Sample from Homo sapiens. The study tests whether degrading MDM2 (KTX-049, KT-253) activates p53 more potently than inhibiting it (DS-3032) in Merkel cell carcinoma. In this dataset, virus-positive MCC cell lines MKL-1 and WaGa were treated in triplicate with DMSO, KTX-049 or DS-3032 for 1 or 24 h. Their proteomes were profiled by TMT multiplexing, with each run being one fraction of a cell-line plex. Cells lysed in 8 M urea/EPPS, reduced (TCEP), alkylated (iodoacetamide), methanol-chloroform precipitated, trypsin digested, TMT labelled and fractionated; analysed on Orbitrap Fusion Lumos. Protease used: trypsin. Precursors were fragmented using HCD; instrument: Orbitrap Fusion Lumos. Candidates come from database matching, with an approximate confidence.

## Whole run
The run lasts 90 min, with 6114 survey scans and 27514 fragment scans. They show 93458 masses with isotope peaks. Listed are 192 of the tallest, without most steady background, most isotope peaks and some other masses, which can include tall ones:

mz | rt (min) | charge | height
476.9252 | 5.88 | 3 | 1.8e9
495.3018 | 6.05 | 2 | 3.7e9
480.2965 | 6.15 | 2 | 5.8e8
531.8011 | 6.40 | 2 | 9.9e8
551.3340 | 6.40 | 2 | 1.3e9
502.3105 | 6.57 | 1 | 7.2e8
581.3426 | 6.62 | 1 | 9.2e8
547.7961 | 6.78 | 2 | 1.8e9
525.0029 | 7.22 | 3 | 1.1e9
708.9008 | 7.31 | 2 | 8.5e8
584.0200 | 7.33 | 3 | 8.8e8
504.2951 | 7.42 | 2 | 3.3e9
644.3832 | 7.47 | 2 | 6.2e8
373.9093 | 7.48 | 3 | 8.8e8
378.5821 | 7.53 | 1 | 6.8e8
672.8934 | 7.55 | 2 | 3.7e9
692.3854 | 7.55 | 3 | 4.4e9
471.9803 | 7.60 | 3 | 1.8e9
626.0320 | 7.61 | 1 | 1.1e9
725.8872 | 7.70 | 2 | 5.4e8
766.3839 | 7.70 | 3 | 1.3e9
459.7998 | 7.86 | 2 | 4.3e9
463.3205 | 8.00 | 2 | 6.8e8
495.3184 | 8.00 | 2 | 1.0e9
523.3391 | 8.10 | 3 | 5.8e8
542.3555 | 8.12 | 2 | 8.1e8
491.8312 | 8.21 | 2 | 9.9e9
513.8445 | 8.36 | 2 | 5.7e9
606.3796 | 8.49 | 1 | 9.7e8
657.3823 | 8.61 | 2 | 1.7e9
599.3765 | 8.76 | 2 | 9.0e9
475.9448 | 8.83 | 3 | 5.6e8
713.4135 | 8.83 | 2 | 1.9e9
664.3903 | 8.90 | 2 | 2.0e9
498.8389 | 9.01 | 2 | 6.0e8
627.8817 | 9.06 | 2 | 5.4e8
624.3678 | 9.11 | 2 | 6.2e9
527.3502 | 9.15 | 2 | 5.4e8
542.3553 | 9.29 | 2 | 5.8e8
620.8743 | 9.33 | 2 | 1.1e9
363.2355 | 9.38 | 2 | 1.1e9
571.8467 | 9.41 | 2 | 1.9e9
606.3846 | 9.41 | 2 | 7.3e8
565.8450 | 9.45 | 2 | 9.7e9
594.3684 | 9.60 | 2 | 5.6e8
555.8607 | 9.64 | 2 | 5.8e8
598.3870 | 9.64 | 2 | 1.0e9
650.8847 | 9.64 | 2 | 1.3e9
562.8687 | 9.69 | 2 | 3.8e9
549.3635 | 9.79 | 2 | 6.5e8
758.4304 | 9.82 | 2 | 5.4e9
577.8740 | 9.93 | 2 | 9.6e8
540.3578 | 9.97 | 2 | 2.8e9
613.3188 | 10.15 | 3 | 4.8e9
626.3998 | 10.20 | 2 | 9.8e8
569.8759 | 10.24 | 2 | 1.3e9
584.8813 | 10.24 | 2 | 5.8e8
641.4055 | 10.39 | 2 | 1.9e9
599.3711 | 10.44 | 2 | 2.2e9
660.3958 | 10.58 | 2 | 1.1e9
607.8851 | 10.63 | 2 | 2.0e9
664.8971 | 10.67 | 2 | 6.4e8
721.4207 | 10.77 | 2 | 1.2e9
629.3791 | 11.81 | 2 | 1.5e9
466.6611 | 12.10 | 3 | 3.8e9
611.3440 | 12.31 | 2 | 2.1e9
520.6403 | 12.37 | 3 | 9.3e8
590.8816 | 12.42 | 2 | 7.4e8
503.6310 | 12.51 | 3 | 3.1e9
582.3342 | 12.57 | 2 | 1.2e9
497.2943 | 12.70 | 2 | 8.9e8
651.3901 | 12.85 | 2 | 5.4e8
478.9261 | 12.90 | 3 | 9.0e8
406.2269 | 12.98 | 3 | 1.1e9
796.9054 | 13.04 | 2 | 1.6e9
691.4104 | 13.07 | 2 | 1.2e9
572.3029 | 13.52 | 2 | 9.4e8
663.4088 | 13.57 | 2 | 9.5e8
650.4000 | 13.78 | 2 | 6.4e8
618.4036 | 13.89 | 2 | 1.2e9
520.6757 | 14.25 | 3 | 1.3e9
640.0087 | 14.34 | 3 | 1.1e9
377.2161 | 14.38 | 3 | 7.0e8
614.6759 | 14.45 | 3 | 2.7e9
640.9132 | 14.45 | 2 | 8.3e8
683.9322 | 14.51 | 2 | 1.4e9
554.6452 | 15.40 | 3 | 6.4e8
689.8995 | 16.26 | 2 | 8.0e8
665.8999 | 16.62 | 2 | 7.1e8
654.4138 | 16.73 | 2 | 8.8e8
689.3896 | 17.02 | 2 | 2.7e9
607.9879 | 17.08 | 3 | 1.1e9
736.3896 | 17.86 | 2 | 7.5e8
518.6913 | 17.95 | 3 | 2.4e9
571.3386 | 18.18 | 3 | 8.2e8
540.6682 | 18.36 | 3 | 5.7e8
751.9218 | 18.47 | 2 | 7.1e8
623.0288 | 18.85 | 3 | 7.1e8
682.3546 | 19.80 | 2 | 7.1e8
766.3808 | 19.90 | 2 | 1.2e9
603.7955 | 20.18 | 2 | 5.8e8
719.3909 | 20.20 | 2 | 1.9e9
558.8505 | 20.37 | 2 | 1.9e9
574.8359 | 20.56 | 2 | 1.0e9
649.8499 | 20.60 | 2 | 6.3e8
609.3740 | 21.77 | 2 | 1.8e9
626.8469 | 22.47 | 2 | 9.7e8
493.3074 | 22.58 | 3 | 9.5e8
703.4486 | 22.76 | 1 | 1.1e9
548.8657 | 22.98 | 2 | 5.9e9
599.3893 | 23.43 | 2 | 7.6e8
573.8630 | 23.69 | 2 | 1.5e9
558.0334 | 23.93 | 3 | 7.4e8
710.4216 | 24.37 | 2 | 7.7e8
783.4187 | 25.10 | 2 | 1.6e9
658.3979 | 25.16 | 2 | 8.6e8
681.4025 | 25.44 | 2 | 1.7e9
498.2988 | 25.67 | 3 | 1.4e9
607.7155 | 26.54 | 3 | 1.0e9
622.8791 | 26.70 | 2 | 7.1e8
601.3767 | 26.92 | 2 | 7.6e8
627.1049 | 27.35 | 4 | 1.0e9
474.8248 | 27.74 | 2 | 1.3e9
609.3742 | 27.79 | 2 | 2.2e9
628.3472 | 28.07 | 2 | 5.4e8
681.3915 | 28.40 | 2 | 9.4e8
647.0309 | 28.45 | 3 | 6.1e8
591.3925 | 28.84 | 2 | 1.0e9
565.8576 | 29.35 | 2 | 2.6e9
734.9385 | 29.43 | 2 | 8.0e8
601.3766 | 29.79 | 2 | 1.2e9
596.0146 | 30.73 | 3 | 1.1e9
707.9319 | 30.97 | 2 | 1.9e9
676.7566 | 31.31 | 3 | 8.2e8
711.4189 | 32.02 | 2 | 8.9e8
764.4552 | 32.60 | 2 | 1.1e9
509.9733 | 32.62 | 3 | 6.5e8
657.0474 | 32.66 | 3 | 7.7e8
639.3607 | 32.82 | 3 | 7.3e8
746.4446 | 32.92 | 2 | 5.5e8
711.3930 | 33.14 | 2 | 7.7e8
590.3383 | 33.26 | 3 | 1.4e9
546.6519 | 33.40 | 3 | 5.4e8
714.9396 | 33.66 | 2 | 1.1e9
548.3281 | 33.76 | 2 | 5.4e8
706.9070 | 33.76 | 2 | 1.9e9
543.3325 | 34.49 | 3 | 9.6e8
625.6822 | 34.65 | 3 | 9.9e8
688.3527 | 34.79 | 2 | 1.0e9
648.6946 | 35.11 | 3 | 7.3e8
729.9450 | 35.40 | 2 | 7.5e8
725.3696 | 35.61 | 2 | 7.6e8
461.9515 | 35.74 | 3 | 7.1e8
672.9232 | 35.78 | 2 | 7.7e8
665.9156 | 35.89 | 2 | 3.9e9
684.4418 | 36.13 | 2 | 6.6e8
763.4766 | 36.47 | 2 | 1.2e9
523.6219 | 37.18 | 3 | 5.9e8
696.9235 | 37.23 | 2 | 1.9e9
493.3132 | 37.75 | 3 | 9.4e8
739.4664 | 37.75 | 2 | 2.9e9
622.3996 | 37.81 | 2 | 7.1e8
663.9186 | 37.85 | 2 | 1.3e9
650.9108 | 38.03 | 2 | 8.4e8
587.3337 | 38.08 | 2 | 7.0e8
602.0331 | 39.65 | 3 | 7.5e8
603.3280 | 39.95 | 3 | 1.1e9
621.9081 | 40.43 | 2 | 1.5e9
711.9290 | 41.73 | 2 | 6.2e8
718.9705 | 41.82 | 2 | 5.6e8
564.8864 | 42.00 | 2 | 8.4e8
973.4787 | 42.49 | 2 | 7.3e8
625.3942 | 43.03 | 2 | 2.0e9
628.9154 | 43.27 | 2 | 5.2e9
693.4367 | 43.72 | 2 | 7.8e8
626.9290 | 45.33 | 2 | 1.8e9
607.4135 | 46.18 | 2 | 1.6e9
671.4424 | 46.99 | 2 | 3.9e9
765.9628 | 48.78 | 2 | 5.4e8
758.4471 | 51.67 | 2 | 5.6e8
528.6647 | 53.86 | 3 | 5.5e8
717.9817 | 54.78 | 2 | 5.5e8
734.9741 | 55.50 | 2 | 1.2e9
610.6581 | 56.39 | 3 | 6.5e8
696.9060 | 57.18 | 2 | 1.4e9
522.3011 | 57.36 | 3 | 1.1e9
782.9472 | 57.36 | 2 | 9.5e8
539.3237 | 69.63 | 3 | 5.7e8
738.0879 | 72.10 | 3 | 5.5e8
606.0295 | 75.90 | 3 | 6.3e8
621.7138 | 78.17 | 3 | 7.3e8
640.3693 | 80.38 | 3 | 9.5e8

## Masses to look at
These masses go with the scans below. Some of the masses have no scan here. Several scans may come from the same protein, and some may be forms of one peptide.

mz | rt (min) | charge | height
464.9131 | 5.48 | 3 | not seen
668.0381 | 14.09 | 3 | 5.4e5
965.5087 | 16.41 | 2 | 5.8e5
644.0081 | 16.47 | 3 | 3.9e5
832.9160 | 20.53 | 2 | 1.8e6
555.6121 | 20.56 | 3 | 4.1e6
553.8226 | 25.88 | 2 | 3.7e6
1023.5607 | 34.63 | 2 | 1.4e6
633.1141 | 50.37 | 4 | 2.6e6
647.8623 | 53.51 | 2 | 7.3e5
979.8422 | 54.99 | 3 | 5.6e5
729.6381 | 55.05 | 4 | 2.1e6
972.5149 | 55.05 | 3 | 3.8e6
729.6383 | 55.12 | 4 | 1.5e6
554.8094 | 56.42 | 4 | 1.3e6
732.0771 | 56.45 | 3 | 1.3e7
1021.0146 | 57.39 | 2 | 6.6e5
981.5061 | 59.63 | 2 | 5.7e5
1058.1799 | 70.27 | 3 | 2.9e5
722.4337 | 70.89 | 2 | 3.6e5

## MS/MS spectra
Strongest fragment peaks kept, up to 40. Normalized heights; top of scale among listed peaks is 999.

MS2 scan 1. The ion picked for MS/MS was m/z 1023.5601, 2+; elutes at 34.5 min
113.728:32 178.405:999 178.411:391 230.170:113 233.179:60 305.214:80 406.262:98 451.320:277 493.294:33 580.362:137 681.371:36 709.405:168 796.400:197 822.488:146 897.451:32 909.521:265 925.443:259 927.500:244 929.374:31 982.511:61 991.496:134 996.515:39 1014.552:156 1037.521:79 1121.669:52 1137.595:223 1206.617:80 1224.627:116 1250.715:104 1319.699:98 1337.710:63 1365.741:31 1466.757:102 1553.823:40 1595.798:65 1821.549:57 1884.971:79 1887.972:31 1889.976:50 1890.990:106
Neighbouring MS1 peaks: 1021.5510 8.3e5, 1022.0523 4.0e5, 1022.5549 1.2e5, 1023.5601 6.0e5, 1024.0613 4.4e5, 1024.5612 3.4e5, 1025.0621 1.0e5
Proposed sequence: (tmtpro)-TSSTDEVLSLEEK(tmtpro)
Assignment confidence: 99%
From: Isoform E47 of Transcription factor E2-alpha (TCF3, P15923-2)
Interpreted peaks:
113.728 32 n/a
178.405 999 n/a
178.411 391 n/a
230.170 113 n/a
233.179 60 n/a
305.214 80 whole tag
406.262 98 b1
451.320 277 y1
493.294 33 b2
580.362 137 y2
681.371 36 b4
709.405 168 y3
796.400 197 b5
822.488 146 y4
897.451 32 a6
909.521 265 y5
925.443 259 b6
927.500 244 n/a
929.374 31 n/a
982.511 61 n/a
991.496 134 n/a
996.515 39 n/a
1014.552 156 precursor-H2O^2+
1037.521 79 n/a
1121.669 52 y7
1137.595 223 b8
1206.617 80 b9-H2O
1224.627 116 b9
1250.715 104 y8
1319.699 98 b10-H2O
1337.710 63 b10
1365.741 31 y9
1466.757 102 b11
1553.823 40 y11
1595.798 65 b12
1821.549 57 n/a
1884.971 79 n/a
1887.972 31 n/a
1889.976 50 n/a
1890.990 106 n/a

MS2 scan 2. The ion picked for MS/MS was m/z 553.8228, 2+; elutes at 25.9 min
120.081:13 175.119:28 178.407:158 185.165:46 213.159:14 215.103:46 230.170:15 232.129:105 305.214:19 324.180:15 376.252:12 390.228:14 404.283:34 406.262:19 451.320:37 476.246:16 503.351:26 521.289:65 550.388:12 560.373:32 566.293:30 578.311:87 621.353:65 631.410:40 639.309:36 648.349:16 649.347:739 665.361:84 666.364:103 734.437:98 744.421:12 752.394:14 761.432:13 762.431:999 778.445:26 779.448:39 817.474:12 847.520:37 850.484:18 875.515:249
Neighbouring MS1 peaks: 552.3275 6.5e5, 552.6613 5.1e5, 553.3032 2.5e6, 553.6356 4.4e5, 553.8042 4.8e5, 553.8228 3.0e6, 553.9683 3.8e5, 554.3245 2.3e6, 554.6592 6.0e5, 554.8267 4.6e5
Proposed sequence: (tmtpro)-TDGALLVN
Assignment confidence: 99%
From: Serpin H1 (SERPINH1, P50454)
Interpreted peaks:
120.081 13 n/a
175.119 28 n/a
178.407 158 n/a
185.165 46 LV-CO internal
213.159 14 LV internal
215.103 46 y2-NH3
230.170 15 n/a
232.129 105 y2
305.214 19 whole tag
324.180 15 n/a
376.252 12 n/a
390.228 14 n/a
404.283 34 n/a
406.262 19 b1
451.320 37 n/a
476.246 16 n/a
503.351 26 n/a
521.289 65 b2
550.388 12 n/a
560.373 32 n/a
566.293 30 n/a
578.311 87 b3
621.353 65 a4
631.410 40 n/a
639.309 36 n/a
648.349 16 n/a
649.347 739 b4
665.361 84 n/a
666.364 103 n/a
734.437 98 a5
744.421 12 b5-H2O
752.394 14 n/a
761.432 13 n/a
762.431 999 b5
778.445 26 n/a
779.448 39 n/a
817.474 12 n/a
847.520 37 a6
850.484 18 n/a
875.515 249 b6

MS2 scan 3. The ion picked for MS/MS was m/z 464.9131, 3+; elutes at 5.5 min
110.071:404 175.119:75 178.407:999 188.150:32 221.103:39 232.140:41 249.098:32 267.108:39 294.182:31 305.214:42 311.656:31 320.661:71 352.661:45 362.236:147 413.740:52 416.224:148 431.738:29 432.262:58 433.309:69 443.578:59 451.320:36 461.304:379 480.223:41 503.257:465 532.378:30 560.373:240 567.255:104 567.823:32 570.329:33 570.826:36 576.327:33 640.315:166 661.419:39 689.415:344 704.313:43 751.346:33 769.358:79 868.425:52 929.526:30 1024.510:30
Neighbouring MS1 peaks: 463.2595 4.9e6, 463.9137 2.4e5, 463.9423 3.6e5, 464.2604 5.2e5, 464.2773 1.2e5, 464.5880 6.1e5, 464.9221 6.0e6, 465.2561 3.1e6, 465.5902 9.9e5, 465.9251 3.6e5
Proposed sequence: (tmtpro)-GVVEHSGTM(ox)R
Assignment confidence: 99%
From: Ubiquitin carboxyl-terminal hydrolase 16 (USP16, Q9Y5T5)
Interpreted peaks:
110.071 404 imm(H)
175.119 75 y1
178.407 999 n/a
188.150 32 n/a
221.103 39 n/a
232.140 41 n/a
249.098 32 EH-H2O internal
267.108 39 EH internal
294.182 31 n/a
305.214 42 whole tag
311.656 31 n/a
320.661 71 y6-CH4SO^2+
352.661 45 y6^2+
362.236 147 b1
413.740 52 b5^2+
416.224 148 y4-CH4SO
431.738 29 n/a
432.262 58 n/a
433.309 69 a2
443.578 59 precursor-CH4SO^3+
451.320 36 n/a
461.304 379 b2
480.223 41 y4
503.257 465 y5-CH4SO
532.378 30 a3
560.373 240 b3
567.255 104 y5
567.823 32 n/a
570.329 33 n/a
570.826 36 n/a
576.327 33 n/a
640.315 166 y6-CH4SO
661.419 39 a4
689.415 344 b4
704.313 43 y6
751.346 33 n/a
769.358 79 y7-CH4SO
868.425 52 y8-CH4SO
929.526 30 n/a
1024.510 30 n/a

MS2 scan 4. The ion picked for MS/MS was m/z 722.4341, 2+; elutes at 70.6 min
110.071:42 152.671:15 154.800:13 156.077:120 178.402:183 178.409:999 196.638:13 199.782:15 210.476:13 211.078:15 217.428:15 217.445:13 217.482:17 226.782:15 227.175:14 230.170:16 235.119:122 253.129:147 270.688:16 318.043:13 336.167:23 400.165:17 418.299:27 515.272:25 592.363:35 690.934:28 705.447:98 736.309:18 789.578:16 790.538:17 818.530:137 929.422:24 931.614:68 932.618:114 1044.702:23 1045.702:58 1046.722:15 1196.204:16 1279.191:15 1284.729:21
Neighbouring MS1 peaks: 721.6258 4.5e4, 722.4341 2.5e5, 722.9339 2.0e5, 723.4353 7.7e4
Proposed sequence: (tmtpro)-LSSLIILM(ox)PH
Assignment confidence: 99%
From: Serpin H1 (SERPINH1, P50454)
Interpreted peaks:
110.071 42 imm(H)
152.671 15 n/a
154.800 13 n/a
156.077 120 y1
178.402 183 n/a
178.409 999 n/a
196.638 13 n/a
199.782 15 n/a
210.476 13 n/a
211.078 15 n/a
217.428 15 n/a
217.445 13 n/a
217.482 17 n/a
226.782 15 n/a
227.175 14 n/a
230.170 16 n/a
235.119 122 y2-H2O
253.129 147 y2
270.688 16 n/a
318.043 13 n/a
336.167 23 y3-CH4SO
400.165 17 y3
418.299 27 b1
515.272 25 n/a
592.363 35 b3
690.934 28 n/a
705.447 98 b4
736.309 18 n/a
789.578 16 n/a
790.538 17 a5
818.530 137 b5
929.422 24 n/a
931.614 68 b6
932.618 114 n/a
1044.702 23 b7
1045.702 58 n/a
1046.722 15 n/a
1196.204 16 n/a
1279.191 15 n/a
1284.729 21 n/a

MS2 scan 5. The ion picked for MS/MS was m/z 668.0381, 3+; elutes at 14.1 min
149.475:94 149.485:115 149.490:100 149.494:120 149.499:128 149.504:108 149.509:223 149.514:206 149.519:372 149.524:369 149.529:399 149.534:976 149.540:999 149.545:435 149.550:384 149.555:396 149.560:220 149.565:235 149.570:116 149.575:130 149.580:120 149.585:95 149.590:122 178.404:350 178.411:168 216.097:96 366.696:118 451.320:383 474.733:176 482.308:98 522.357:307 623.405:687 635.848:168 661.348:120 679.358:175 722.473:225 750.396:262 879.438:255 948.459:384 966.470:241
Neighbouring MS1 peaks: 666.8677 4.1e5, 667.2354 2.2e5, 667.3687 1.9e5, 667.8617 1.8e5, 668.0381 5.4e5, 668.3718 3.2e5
Proposed sequence: (tmtpro)-EASSAESVSQVTAK(tmtpro)
Assignment confidence: 99%
From: Nuclear receptor-interacting protein 1 (NRIP1, P48552)
Interpreted peaks:
149.475 94 n/a
149.485 115 n/a
149.490 100 n/a
149.494 120 n/a
149.499 128 n/a
149.504 108 n/a
149.509 223 n/a
149.514 206 n/a
149.519 372 n/a
149.524 369 n/a
149.529 399 n/a
149.534 976 n/a
149.540 999 n/a
149.545 435 n/a
149.550 384 n/a
149.555 396 n/a
149.560 220 n/a
149.565 235 n/a
149.570 116 n/a
149.575 130 n/a
149.580 120 n/a
149.585 95 n/a
149.590 122 n/a
178.404 350 n/a
178.411 168 n/a
216.097 96 n/a
366.696 118 n/a
451.320 383 y1
474.733 176 n/a
482.308 98 n/a
522.357 307 y2
623.405 687 y3
635.848 168 n/a
661.348 120 b4-H2O
679.358 175 b4
722.473 225 y4
750.396 262 b5
879.438 255 b6
948.459 384 b7-H2O
966.470 241 b7

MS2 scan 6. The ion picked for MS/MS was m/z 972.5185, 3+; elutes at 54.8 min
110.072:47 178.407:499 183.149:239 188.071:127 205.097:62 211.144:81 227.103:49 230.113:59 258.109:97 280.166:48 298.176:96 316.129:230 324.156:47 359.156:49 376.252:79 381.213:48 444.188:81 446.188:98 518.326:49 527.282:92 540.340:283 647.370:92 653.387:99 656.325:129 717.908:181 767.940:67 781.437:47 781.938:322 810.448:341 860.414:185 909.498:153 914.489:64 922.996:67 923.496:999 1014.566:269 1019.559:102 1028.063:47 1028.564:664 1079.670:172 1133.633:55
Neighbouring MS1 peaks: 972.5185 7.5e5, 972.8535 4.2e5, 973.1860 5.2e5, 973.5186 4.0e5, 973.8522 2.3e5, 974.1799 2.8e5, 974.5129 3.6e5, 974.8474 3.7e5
Proposed sequence: (tmtpro)-AAAEK(tmtpro)PEEQGPEPLPISTQEW
Assignment confidence: 99%
From: SIN3-HDAC complex-associated factor (SINHCAF, Q9NP50)
Interpreted peaks:
110.072 47 n/a
178.407 499 n/a
183.149 239 PL-CO internal
188.071 127 n/a
205.097 62 y1
211.144 81 PL internal
227.103 49 PE internal
230.113 59 TQ internal
258.109 97 EQ internal
280.166 48 PIS-H2O internal
298.176 96 PIS internal
316.129 230 y2-H2O
324.156 47 PEP internal
359.156 49 TQE internal
376.252 79 b1
381.213 48 n/a
444.188 81 y3-H2O
446.188 98 STQE internal
518.326 49 b3
527.282 92 PISTQ internal
540.340 283 b5^2+
647.370 92 b4
653.387 99 b7^2+
656.325 129 PISTQE internal
717.908 181 b8^2+
767.940 67 n/a
781.437 47 n/a
781.938 322 b9^2+
810.448 341 b10^2+
860.414 185 y7
909.498 153 n/a
914.489 64 b12-H2O^2+
922.996 67 n/a
923.496 999 b12^2+
1014.566 269 n/a
1019.559 102 b14-H2O^2+
1028.063 47 n/a
1028.564 664 b14^2+
1079.670 172 b5
1133.633 55 b16^2+

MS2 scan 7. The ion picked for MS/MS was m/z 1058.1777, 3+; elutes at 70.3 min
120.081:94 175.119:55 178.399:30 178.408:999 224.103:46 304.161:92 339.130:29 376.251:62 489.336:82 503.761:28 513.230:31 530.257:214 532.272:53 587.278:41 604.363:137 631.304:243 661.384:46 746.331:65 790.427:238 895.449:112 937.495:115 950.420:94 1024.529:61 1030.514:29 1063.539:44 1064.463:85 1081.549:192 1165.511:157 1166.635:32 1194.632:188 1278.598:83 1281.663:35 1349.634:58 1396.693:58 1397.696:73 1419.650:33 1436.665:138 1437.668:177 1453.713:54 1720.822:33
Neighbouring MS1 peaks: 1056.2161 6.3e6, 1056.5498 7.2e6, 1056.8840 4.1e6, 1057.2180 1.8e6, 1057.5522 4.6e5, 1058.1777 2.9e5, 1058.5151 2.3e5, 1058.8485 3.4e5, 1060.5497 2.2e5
Proposed sequence: (tmtpro)-AIDGEFSGISDGPSVSALTNGFDTPEER
Assignment confidence: 99%
From: Poly(A)-specific ribonuclease PARN (PARN, O95453)
Interpreted peaks:
120.081 94 imm(F)
175.119 55 y1
178.399 30 n/a
178.408 999 n/a
224.103 46 n/a
304.161 92 y2
339.130 29 n/a
376.251 62 b1
489.336 82 b2
503.761 28 n/a
513.230 31 y4-NH3
530.257 214 y4
532.272 53 n/a
587.278 41 n/a
604.363 137 b3
631.304 243 y5
661.384 46 b4
746.331 65 y6
790.427 238 b5
895.449 112 n/a
937.495 115 b6
950.420 94 y8
1024.529 61 b7
1030.514 29 n/a
1063.539 44 b8-H2O
1064.463 85 y9
1081.549 192 b8
1165.511 157 y10
1166.635 32 a9
1194.632 188 b9
1278.598 83 y11
1281.663 35 b10
1349.634 58 y12
1396.693 58 b11
1397.696 73 b11 isotope
1419.650 33 y13-NH3
1436.665 138 y13
1437.668 177 y13 isotope
1453.713 54 b12
1720.822 33 n/a

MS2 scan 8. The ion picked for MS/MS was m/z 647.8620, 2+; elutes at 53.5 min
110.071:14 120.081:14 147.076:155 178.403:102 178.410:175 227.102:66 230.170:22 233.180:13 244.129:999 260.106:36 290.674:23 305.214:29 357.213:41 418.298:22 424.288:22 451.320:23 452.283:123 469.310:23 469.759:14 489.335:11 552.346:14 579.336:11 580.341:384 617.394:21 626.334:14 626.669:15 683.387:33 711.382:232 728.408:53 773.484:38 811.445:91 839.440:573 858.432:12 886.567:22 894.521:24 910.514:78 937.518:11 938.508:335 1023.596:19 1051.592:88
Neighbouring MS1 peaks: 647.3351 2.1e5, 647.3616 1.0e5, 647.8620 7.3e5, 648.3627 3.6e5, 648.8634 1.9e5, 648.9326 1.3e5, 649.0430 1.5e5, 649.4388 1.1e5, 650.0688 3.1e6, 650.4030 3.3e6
Proposed sequence: (tmtpro)-FQMQVLPQ
Assignment confidence: 99%
From: Protein phosphatase methylesterase 1 (PPME1, Q9Y570)
Interpreted peaks:
110.071 14 n/a
120.081 14 imm(F)
147.076 155 y1
178.403 102 n/a
178.410 175 n/a
227.102 66 y2-NH3
230.170 22 n/a
233.180 13 n/a
244.129 999 y2
260.106 36 QM internal
290.674 23 n/a
305.214 29 whole tag
357.213 41 y3
418.298 22 n/a
424.288 22 a1
451.320 23 n/a
452.283 123 b1
469.310 23 n/a
469.759 14 n/a
489.335 11 n/a
552.346 14 a2
579.336 11 n/a
580.341 384 b2
617.394 21 n/a
626.334 14 n/a
626.669 15 n/a
683.387 33 a3
711.382 232 b3
728.408 53 n/a
773.484 38 n/a
811.445 91 a4
839.440 573 b4
858.432 12 n/a
886.567 22 n/a
894.521 24 n/a
910.514 78 a5
937.518 11 n/a
938.508 335 b5
1023.596 19 a6
1051.592 88 b6

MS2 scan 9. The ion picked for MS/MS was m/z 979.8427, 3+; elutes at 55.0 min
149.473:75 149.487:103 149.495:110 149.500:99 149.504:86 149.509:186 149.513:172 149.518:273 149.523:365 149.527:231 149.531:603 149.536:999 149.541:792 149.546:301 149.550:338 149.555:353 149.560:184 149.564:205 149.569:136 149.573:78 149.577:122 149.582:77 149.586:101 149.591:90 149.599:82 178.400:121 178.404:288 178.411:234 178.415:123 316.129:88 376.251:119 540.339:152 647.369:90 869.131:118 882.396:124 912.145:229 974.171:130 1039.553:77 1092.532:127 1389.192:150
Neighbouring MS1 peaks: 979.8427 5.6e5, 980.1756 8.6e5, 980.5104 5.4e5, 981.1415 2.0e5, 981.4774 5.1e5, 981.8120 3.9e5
Proposed sequence: (tmtpro)-AAAEK(tmtpro)PEEQGPEPLPISTQEW with a sodium ion in place of a proton (+21.982 Da) (unlocalised)
Assignment confidence: 40%
Lower-ranked matches: another sequence or form, 60%
From: SIN3-HDAC complex-associated factor (SINHCAF, Q9NP50), if the peptide is right
Interpreted peaks:
149.473 75 n/a
149.487 103 n/a
149.495 110 n/a
149.500 99 n/a
149.504 86 n/a
149.509 186 n/a
149.513 172 n/a
149.518 273 n/a
149.523 365 n/a
149.527 231 n/a
149.531 603 n/a
149.536 999 n/a
149.541 792 n/a
149.546 301 n/a
149.550 338 n/a
149.555 353 n/a
149.560 184 n/a
149.564 205 n/a
149.569 136 n/a
149.573 78 n/a
149.577 122 n/a
149.582 77 n/a
149.586 101 n/a
149.591 90 n/a
149.599 82 n/a
178.400 121 n/a
178.404 288 n/a
178.411 234 n/a
178.415 123 n/a
316.129 88 y2-H2O
376.251 119 b1
540.339 152 b5^2+
647.369 90 b4
869.131 118 n/a
882.396 124 n/a
912.145 229 n/a
974.171 130 precursor-NH3^3+
1039.553 77 b14^2+
1092.532 127 n/a
1389.192 150 n/a

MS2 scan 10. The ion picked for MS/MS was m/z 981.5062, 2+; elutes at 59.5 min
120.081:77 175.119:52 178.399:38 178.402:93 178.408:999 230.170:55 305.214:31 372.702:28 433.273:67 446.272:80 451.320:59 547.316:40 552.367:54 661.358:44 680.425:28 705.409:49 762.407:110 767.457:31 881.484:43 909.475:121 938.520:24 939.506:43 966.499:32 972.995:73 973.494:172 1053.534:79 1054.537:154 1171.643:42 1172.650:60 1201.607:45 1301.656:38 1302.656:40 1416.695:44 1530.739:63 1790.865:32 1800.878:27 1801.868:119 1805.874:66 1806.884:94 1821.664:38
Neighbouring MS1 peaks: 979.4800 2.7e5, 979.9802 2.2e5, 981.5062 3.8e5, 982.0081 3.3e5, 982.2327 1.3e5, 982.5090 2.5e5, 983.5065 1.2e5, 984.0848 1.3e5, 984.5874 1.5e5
Proposed sequence: (tmtpro)-QNNTFPFFSEGITR
Assignment confidence: 99%
From: TBC1 domain family member 2A (TBC1D2, Q9BYX2)
Interpreted peaks:
120.081 77 imm(F)
175.119 52 y1
178.399 38 n/a
178.402 93 n/a
178.408 999 n/a
230.170 55 n/a
305.214 31 whole tag
372.702 28 n/a
433.273 67 b1
446.272 80 y4
451.320 59 n/a
547.316 40 b2
552.367 54 n/a
661.358 44 b3
680.425 28 n/a
705.409 49 n/a
762.407 110 b4
767.457 31 n/a
881.484 43 a5
909.475 121 b5
938.520 24 n/a
939.506 43 n/a
966.499 32 n/a
972.995 73 precursor-NH3^2+
973.494 172 n/a
1053.534 79 y9
1054.537 154 n/a
1171.643 42 n/a
1172.650 60 n/a
1201.607 45 n/a
1301.656 38 y11
1302.656 40 y11 isotope
1416.695 44 n/a
1530.739 63 n/a
1790.865 32 n/a
1800.878 27 n/a
1801.868 119 n/a
1805.874 66 n/a
1806.884 94 n/a
1821.664 38 n/a

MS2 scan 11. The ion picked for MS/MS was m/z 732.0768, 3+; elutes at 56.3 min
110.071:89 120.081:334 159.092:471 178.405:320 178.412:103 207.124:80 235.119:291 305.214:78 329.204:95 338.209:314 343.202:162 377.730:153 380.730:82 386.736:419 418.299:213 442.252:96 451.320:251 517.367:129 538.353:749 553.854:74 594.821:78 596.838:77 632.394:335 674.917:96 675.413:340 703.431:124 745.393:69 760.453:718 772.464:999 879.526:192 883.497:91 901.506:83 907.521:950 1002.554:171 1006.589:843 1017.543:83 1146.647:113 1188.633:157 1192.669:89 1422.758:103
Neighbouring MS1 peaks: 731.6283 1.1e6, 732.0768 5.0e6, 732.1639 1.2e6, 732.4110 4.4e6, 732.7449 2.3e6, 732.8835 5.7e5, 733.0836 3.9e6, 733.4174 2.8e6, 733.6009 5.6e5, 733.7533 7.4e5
Proposed sequence: (tmtpro)-LVDAGFVWTEPHSK(tmtpro)
Assignment confidence: 99%
From: 60S ribosomal export protein NMD3 (NMD3, Q96D46)
Interpreted peaks:
110.071 89 imm(H)
120.081 334 imm(F)
159.092 471 imm(W)
178.405 320 n/a
178.412 103 n/a
207.124 80 PH-CO internal
235.119 291 PH internal
305.214 78 whole tag
329.204 95 y3-H2O^2+
338.209 314 y3^2+
343.202 162 n/a
377.730 153 y4-H2O^2+
380.730 82 n/a
386.736 419 y4^2+
418.299 213 b1
442.252 96 y5-H2O^2+
451.320 251 y1
517.367 129 b2
538.353 749 y2
553.854 74 n/a
594.821 78 y7^2+
596.838 77 n/a
632.394 335 b3
674.917 96 n/a
675.413 340 y3
703.431 124 b4
745.393 69 n/a
760.453 718 b5
772.464 999 y4
879.526 192 a6
883.497 91 y5-H2O
901.506 83 y5
907.521 950 b6
1002.554 171 y6
1006.589 843 b7
1017.543 83 n/a
1146.647 113 n/a
1188.633 157 y7
1192.669 89 b8
1422.758 103 b10

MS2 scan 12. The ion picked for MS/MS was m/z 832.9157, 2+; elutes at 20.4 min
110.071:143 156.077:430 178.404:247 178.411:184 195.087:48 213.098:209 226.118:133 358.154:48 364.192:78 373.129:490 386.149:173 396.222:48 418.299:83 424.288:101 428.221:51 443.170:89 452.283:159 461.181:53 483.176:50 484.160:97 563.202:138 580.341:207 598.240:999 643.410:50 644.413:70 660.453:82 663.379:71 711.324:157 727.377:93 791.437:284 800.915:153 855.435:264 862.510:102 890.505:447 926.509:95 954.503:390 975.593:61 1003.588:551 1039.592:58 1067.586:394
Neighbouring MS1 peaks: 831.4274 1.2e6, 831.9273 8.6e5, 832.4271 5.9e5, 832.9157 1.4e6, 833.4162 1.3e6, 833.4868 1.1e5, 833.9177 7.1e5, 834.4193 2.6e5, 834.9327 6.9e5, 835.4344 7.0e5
Proposed sequence: (tmtpro)-FQM(ox)QVLPQC(cam)GH
Assignment confidence: 99%
From: Protein phosphatase methylesterase 1 (PPME1, Q9Y570)
Interpreted peaks:
110.071 143 imm(H)
156.077 430 y1
178.404 247 n/a
178.411 184 n/a
195.087 48 y2-H2O
213.098 209 y2
226.118 133 PQ internal
358.154 48 n/a
364.192 78 n/a
373.129 490 y3
386.149 173 PQC(cam) internal
396.222 48 n/a
418.299 83 n/a
424.288 101 a1
428.221 51 n/a
443.170 89 PQC(cam)G internal
452.283 159 b1
461.181 53 n/a
483.176 50 y4-H2O
484.160 97 y4-NH3
563.202 138 n/a
580.341 207 b2
598.240 999 y5
643.410 50 n/a
644.413 70 n/a
660.453 82 n/a
663.379 71 b3-CH4SO
711.324 157 y6
727.377 93 b3
791.437 284 b4-CH4SO
800.915 153 precursor-CH4SO^2+
855.435 264 b4
862.510 102 n/a
890.505 447 b5-CH4SO
926.509 95 a5
954.503 390 b5
975.593 61 n/a
1003.588 551 b6-CH4SO
1039.592 58 a6
1067.586 394 b6

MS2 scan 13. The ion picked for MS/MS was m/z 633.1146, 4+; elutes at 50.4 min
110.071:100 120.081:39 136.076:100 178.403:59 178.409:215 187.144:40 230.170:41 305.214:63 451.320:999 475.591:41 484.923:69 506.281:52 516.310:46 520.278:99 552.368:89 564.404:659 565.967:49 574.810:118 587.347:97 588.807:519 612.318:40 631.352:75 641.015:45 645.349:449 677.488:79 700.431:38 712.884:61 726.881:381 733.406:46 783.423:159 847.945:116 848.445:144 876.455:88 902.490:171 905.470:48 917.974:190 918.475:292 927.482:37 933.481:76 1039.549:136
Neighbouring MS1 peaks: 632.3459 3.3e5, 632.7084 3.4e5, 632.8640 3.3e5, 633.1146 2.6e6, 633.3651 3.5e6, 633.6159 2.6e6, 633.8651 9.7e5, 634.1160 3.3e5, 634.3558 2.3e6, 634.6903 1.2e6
Proposed sequence: no peptide assigned

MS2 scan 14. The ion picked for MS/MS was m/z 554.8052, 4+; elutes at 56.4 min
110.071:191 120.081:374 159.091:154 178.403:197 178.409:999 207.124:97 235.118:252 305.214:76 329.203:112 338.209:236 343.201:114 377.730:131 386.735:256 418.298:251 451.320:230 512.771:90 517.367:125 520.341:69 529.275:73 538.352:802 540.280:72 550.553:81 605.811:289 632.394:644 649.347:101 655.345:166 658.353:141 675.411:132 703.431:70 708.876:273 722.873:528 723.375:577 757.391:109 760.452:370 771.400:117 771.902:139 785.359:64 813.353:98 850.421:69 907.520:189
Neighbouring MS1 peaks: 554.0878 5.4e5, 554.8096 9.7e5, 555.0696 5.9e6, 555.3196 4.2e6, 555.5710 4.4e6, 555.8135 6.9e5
Relative to scan 11, the neutral mass is about 21.98 Da heavier. Shared peaks include scan 11's b4, b5, b6, y1, y2, y3, y3^2+ and y4^2+. Moved by the same mass, divided by the ion's charge: that scan's y7^2+ to 605.81.
Proposed sequence: (tmtpro)-LVDAGFVWTEPHSK(tmtpro) + a sodium ion in place of a proton (+21.982 Da) (site open)
Assignment confidence: 90%
From: 60S ribosomal export protein NMD3 (NMD3, Q96D46)
Interpreted peaks:
110.071 191 imm(H)
120.081 374 imm(F)
159.091 154 imm(W)
178.403 197 n/a
178.409 999 n/a
207.124 97 PH-CO internal
235.118 252 PH internal
305.214 76 whole tag
329.203 112 y3-H2O^2+
338.209 236 y3^2+
343.201 114 n/a
377.730 131 y4-H2O^2+
386.735 256 y4^2+
418.298 251 b1
451.320 230 y1
512.771 90 y6^2+
517.367 125 b2
520.341 69 y2-H2O
529.275 73 n/a
538.352 802 y2
540.280 72 n/a
550.553 81 precursor-NH3^4+
605.811 289 y7^2+
632.394 644 b3
649.347 101 n/a
655.345 166 y8^2+
658.353 141 n/a
675.411 132 y3
703.431 70 b4
708.876 273 n/a
722.873 528 n/a
723.375 577 n/a
757.391 109 y10^2+
760.452 370 b5
771.400 117 n/a
771.902 139 n/a
785.359 64 n/a
813.353 98 n/a
850.421 69 y12^2+
907.520 189 b6

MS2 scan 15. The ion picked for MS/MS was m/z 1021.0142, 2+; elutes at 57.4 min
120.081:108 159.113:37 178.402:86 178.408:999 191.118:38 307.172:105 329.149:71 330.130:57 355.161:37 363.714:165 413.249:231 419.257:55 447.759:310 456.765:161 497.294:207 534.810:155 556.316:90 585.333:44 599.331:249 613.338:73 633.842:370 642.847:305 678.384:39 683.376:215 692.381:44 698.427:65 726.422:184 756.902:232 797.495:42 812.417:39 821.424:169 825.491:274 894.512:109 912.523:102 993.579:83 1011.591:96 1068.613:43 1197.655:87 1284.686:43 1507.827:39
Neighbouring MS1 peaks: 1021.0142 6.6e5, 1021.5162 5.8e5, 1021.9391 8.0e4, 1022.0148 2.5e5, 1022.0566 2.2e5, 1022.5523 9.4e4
Proposed sequence: (tmtpro)-NHGLVSVGESVEEAFY
Assignment confidence: 99%
From: Alpha-adducin (ADD1, P35611)
Interpreted peaks:
120.081 108 imm(F)
159.113 37 n/a
178.402 86 n/a
178.408 999 n/a
191.118 38 n/a
307.172 105 n/a
329.149 71 y2
330.130 57 EEA internal
355.161 37 n/a
363.714 165 n/a
413.249 231 n/a
419.257 55 b1
447.759 310 n/a
456.765 161 n/a
497.294 207 n/a
534.810 155 b8^2+
556.316 90 b2
585.333 44 n/a
599.331 249 b9^2+
613.338 73 b3
633.842 370 b10-H2O^2+
642.847 305 b10^2+
678.384 39 n/a
683.376 215 b11-H2O^2+
692.381 44 b11^2+
698.427 65 a4
726.422 184 b4
756.902 232 b12^2+
797.495 42 a5
812.417 39 b13-H2O^2+
821.424 169 b13^2+
825.491 274 b5
894.512 109 b6-H2O
912.523 102 b6
993.579 83 b7-H2O
1011.591 96 b7
1068.613 43 b8
1197.655 87 b9
1284.686 43 b10
1507.827 39 n/a

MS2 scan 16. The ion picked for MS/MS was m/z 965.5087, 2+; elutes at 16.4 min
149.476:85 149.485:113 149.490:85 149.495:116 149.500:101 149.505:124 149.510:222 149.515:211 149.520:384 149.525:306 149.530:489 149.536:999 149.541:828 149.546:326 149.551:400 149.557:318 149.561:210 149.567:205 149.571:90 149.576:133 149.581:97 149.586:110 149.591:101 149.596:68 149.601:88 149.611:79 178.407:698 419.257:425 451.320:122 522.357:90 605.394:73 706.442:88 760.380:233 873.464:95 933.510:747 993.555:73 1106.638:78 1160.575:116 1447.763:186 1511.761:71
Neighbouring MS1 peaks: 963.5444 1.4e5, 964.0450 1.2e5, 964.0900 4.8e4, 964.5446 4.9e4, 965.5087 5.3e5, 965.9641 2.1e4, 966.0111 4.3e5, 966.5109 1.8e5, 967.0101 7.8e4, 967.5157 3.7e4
Proposed sequence: (tmtpro)-NPEDLSAETM(ox)AK(tmtpro)
Assignment confidence: 90%
From: Protein phosphatase methylesterase 1 (PPME1, Q9Y570)
Interpreted peaks:
149.476 85 n/a
149.485 113 n/a
149.490 85 n/a
149.495 116 n/a
149.500 101 n/a
149.505 124 n/a
149.510 222 n/a
149.515 211 n/a
149.520 384 n/a
149.525 306 n/a
149.530 489 n/a
149.536 999 n/a
149.541 828 n/a
149.546 326 n/a
149.551 400 n/a
149.557 318 n/a
149.561 210 n/a
149.567 205 n/a
149.571 90 n/a
149.576 133 n/a
149.581 97 n/a
149.586 110 n/a
149.591 101 n/a
149.596 68 n/a
149.601 88 n/a
149.611 79 n/a
178.407 698 n/a
419.257 425 b1
451.320 122 y1
522.357 90 y2
605.394 73 y3-CH4SO
706.442 88 y4-CH4SO
760.380 233 b4
873.464 95 b5
933.510 747 precursor-CH4SO^2+
993.555 73 y7-CH4SO
1106.638 78 y8-CH4SO
1160.575 116 b8
1447.763 186 y11-CH4SO
1511.761 71 y11

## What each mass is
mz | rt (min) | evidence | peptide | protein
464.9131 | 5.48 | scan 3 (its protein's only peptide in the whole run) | (tmtpro)-GVVEHSGTM(ox)R | USP16 (rests on one peptide)
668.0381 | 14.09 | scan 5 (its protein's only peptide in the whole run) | (tmtpro)-EASSAESVSQVTAK(tmtpro) | NRIP1 (rests on one peptide)
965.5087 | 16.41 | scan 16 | (tmtpro)-NPEDLSAETM(ox)AK(tmtpro) | PPME1
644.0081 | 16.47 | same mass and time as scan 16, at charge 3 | (tmtpro)-NPEDLSAETM(ox)AK(tmtpro) | PPME1
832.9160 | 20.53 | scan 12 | (tmtpro)-FQM(ox)QVLPQC(cam)GH | PPME1
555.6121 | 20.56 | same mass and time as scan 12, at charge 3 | (tmtpro)-FQM(ox)QVLPQC(cam)GH | PPME1
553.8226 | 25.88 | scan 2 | (tmtpro)-TDGALLVN | SERPINH1
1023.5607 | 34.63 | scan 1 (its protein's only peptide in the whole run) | (tmtpro)-TSSTDEVLSLEEK(tmtpro) | TCF3 (rests on one peptide)
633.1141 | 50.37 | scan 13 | not assigned | -
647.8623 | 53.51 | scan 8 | (tmtpro)-FQMQVLPQ | PPME1
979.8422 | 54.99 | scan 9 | (tmtpro)-AAAEK(tmtpro)PEEQGPEPLPISTQEW with a sodium ion in place of a proton (+21.982 Da); the site is not settled (only a guess) | SINHCAF, if the peptide is right
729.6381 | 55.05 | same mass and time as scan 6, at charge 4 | (tmtpro)-AAAEK(tmtpro)PEEQGPEPLPISTQEW | SINHCAF
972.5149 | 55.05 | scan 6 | (tmtpro)-AAAEK(tmtpro)PEEQGPEPLPISTQEW | SINHCAF
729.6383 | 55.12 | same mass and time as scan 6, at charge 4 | (tmtpro)-AAAEK(tmtpro)PEEQGPEPLPISTQEW | SINHCAF
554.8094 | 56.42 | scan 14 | (tmtpro)-LVDAGFVWTEPHSK(tmtpro), carrying a sodium ion in place of a proton (+21.982 Da) at an undetermined site | NMD3
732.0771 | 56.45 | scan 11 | (tmtpro)-LVDAGFVWTEPHSK(tmtpro) | NMD3
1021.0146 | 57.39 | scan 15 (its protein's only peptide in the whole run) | (tmtpro)-NHGLVSVGESVEEAFY | ADD1 (rests on one peptide)
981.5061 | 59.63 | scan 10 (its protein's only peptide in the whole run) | (tmtpro)-QNNTFPFFSEGITR | TBC1D2 (rests on one peptide)
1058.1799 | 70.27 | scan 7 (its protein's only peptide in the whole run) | (tmtpro)-AIDGEFSGISDGPSVSALTNGFDTPEER | PARN (rests on one peptide)
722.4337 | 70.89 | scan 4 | (tmtpro)-LSSLIILM(ox)PH | SERPINH1

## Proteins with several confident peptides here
- Scans 2 and 4: 2 peptides of Serpin H1 (SERPINH1, P50454). These scans cover residues 195-202 and 264-273 of its 418 residues.
- Scans 8, 12 and 16: 3 peptides of Protein phosphatase methylesterase 1 (PPME1, Q9Y570). These scans cover residues 122-133 and 339-349 of its 386 residues.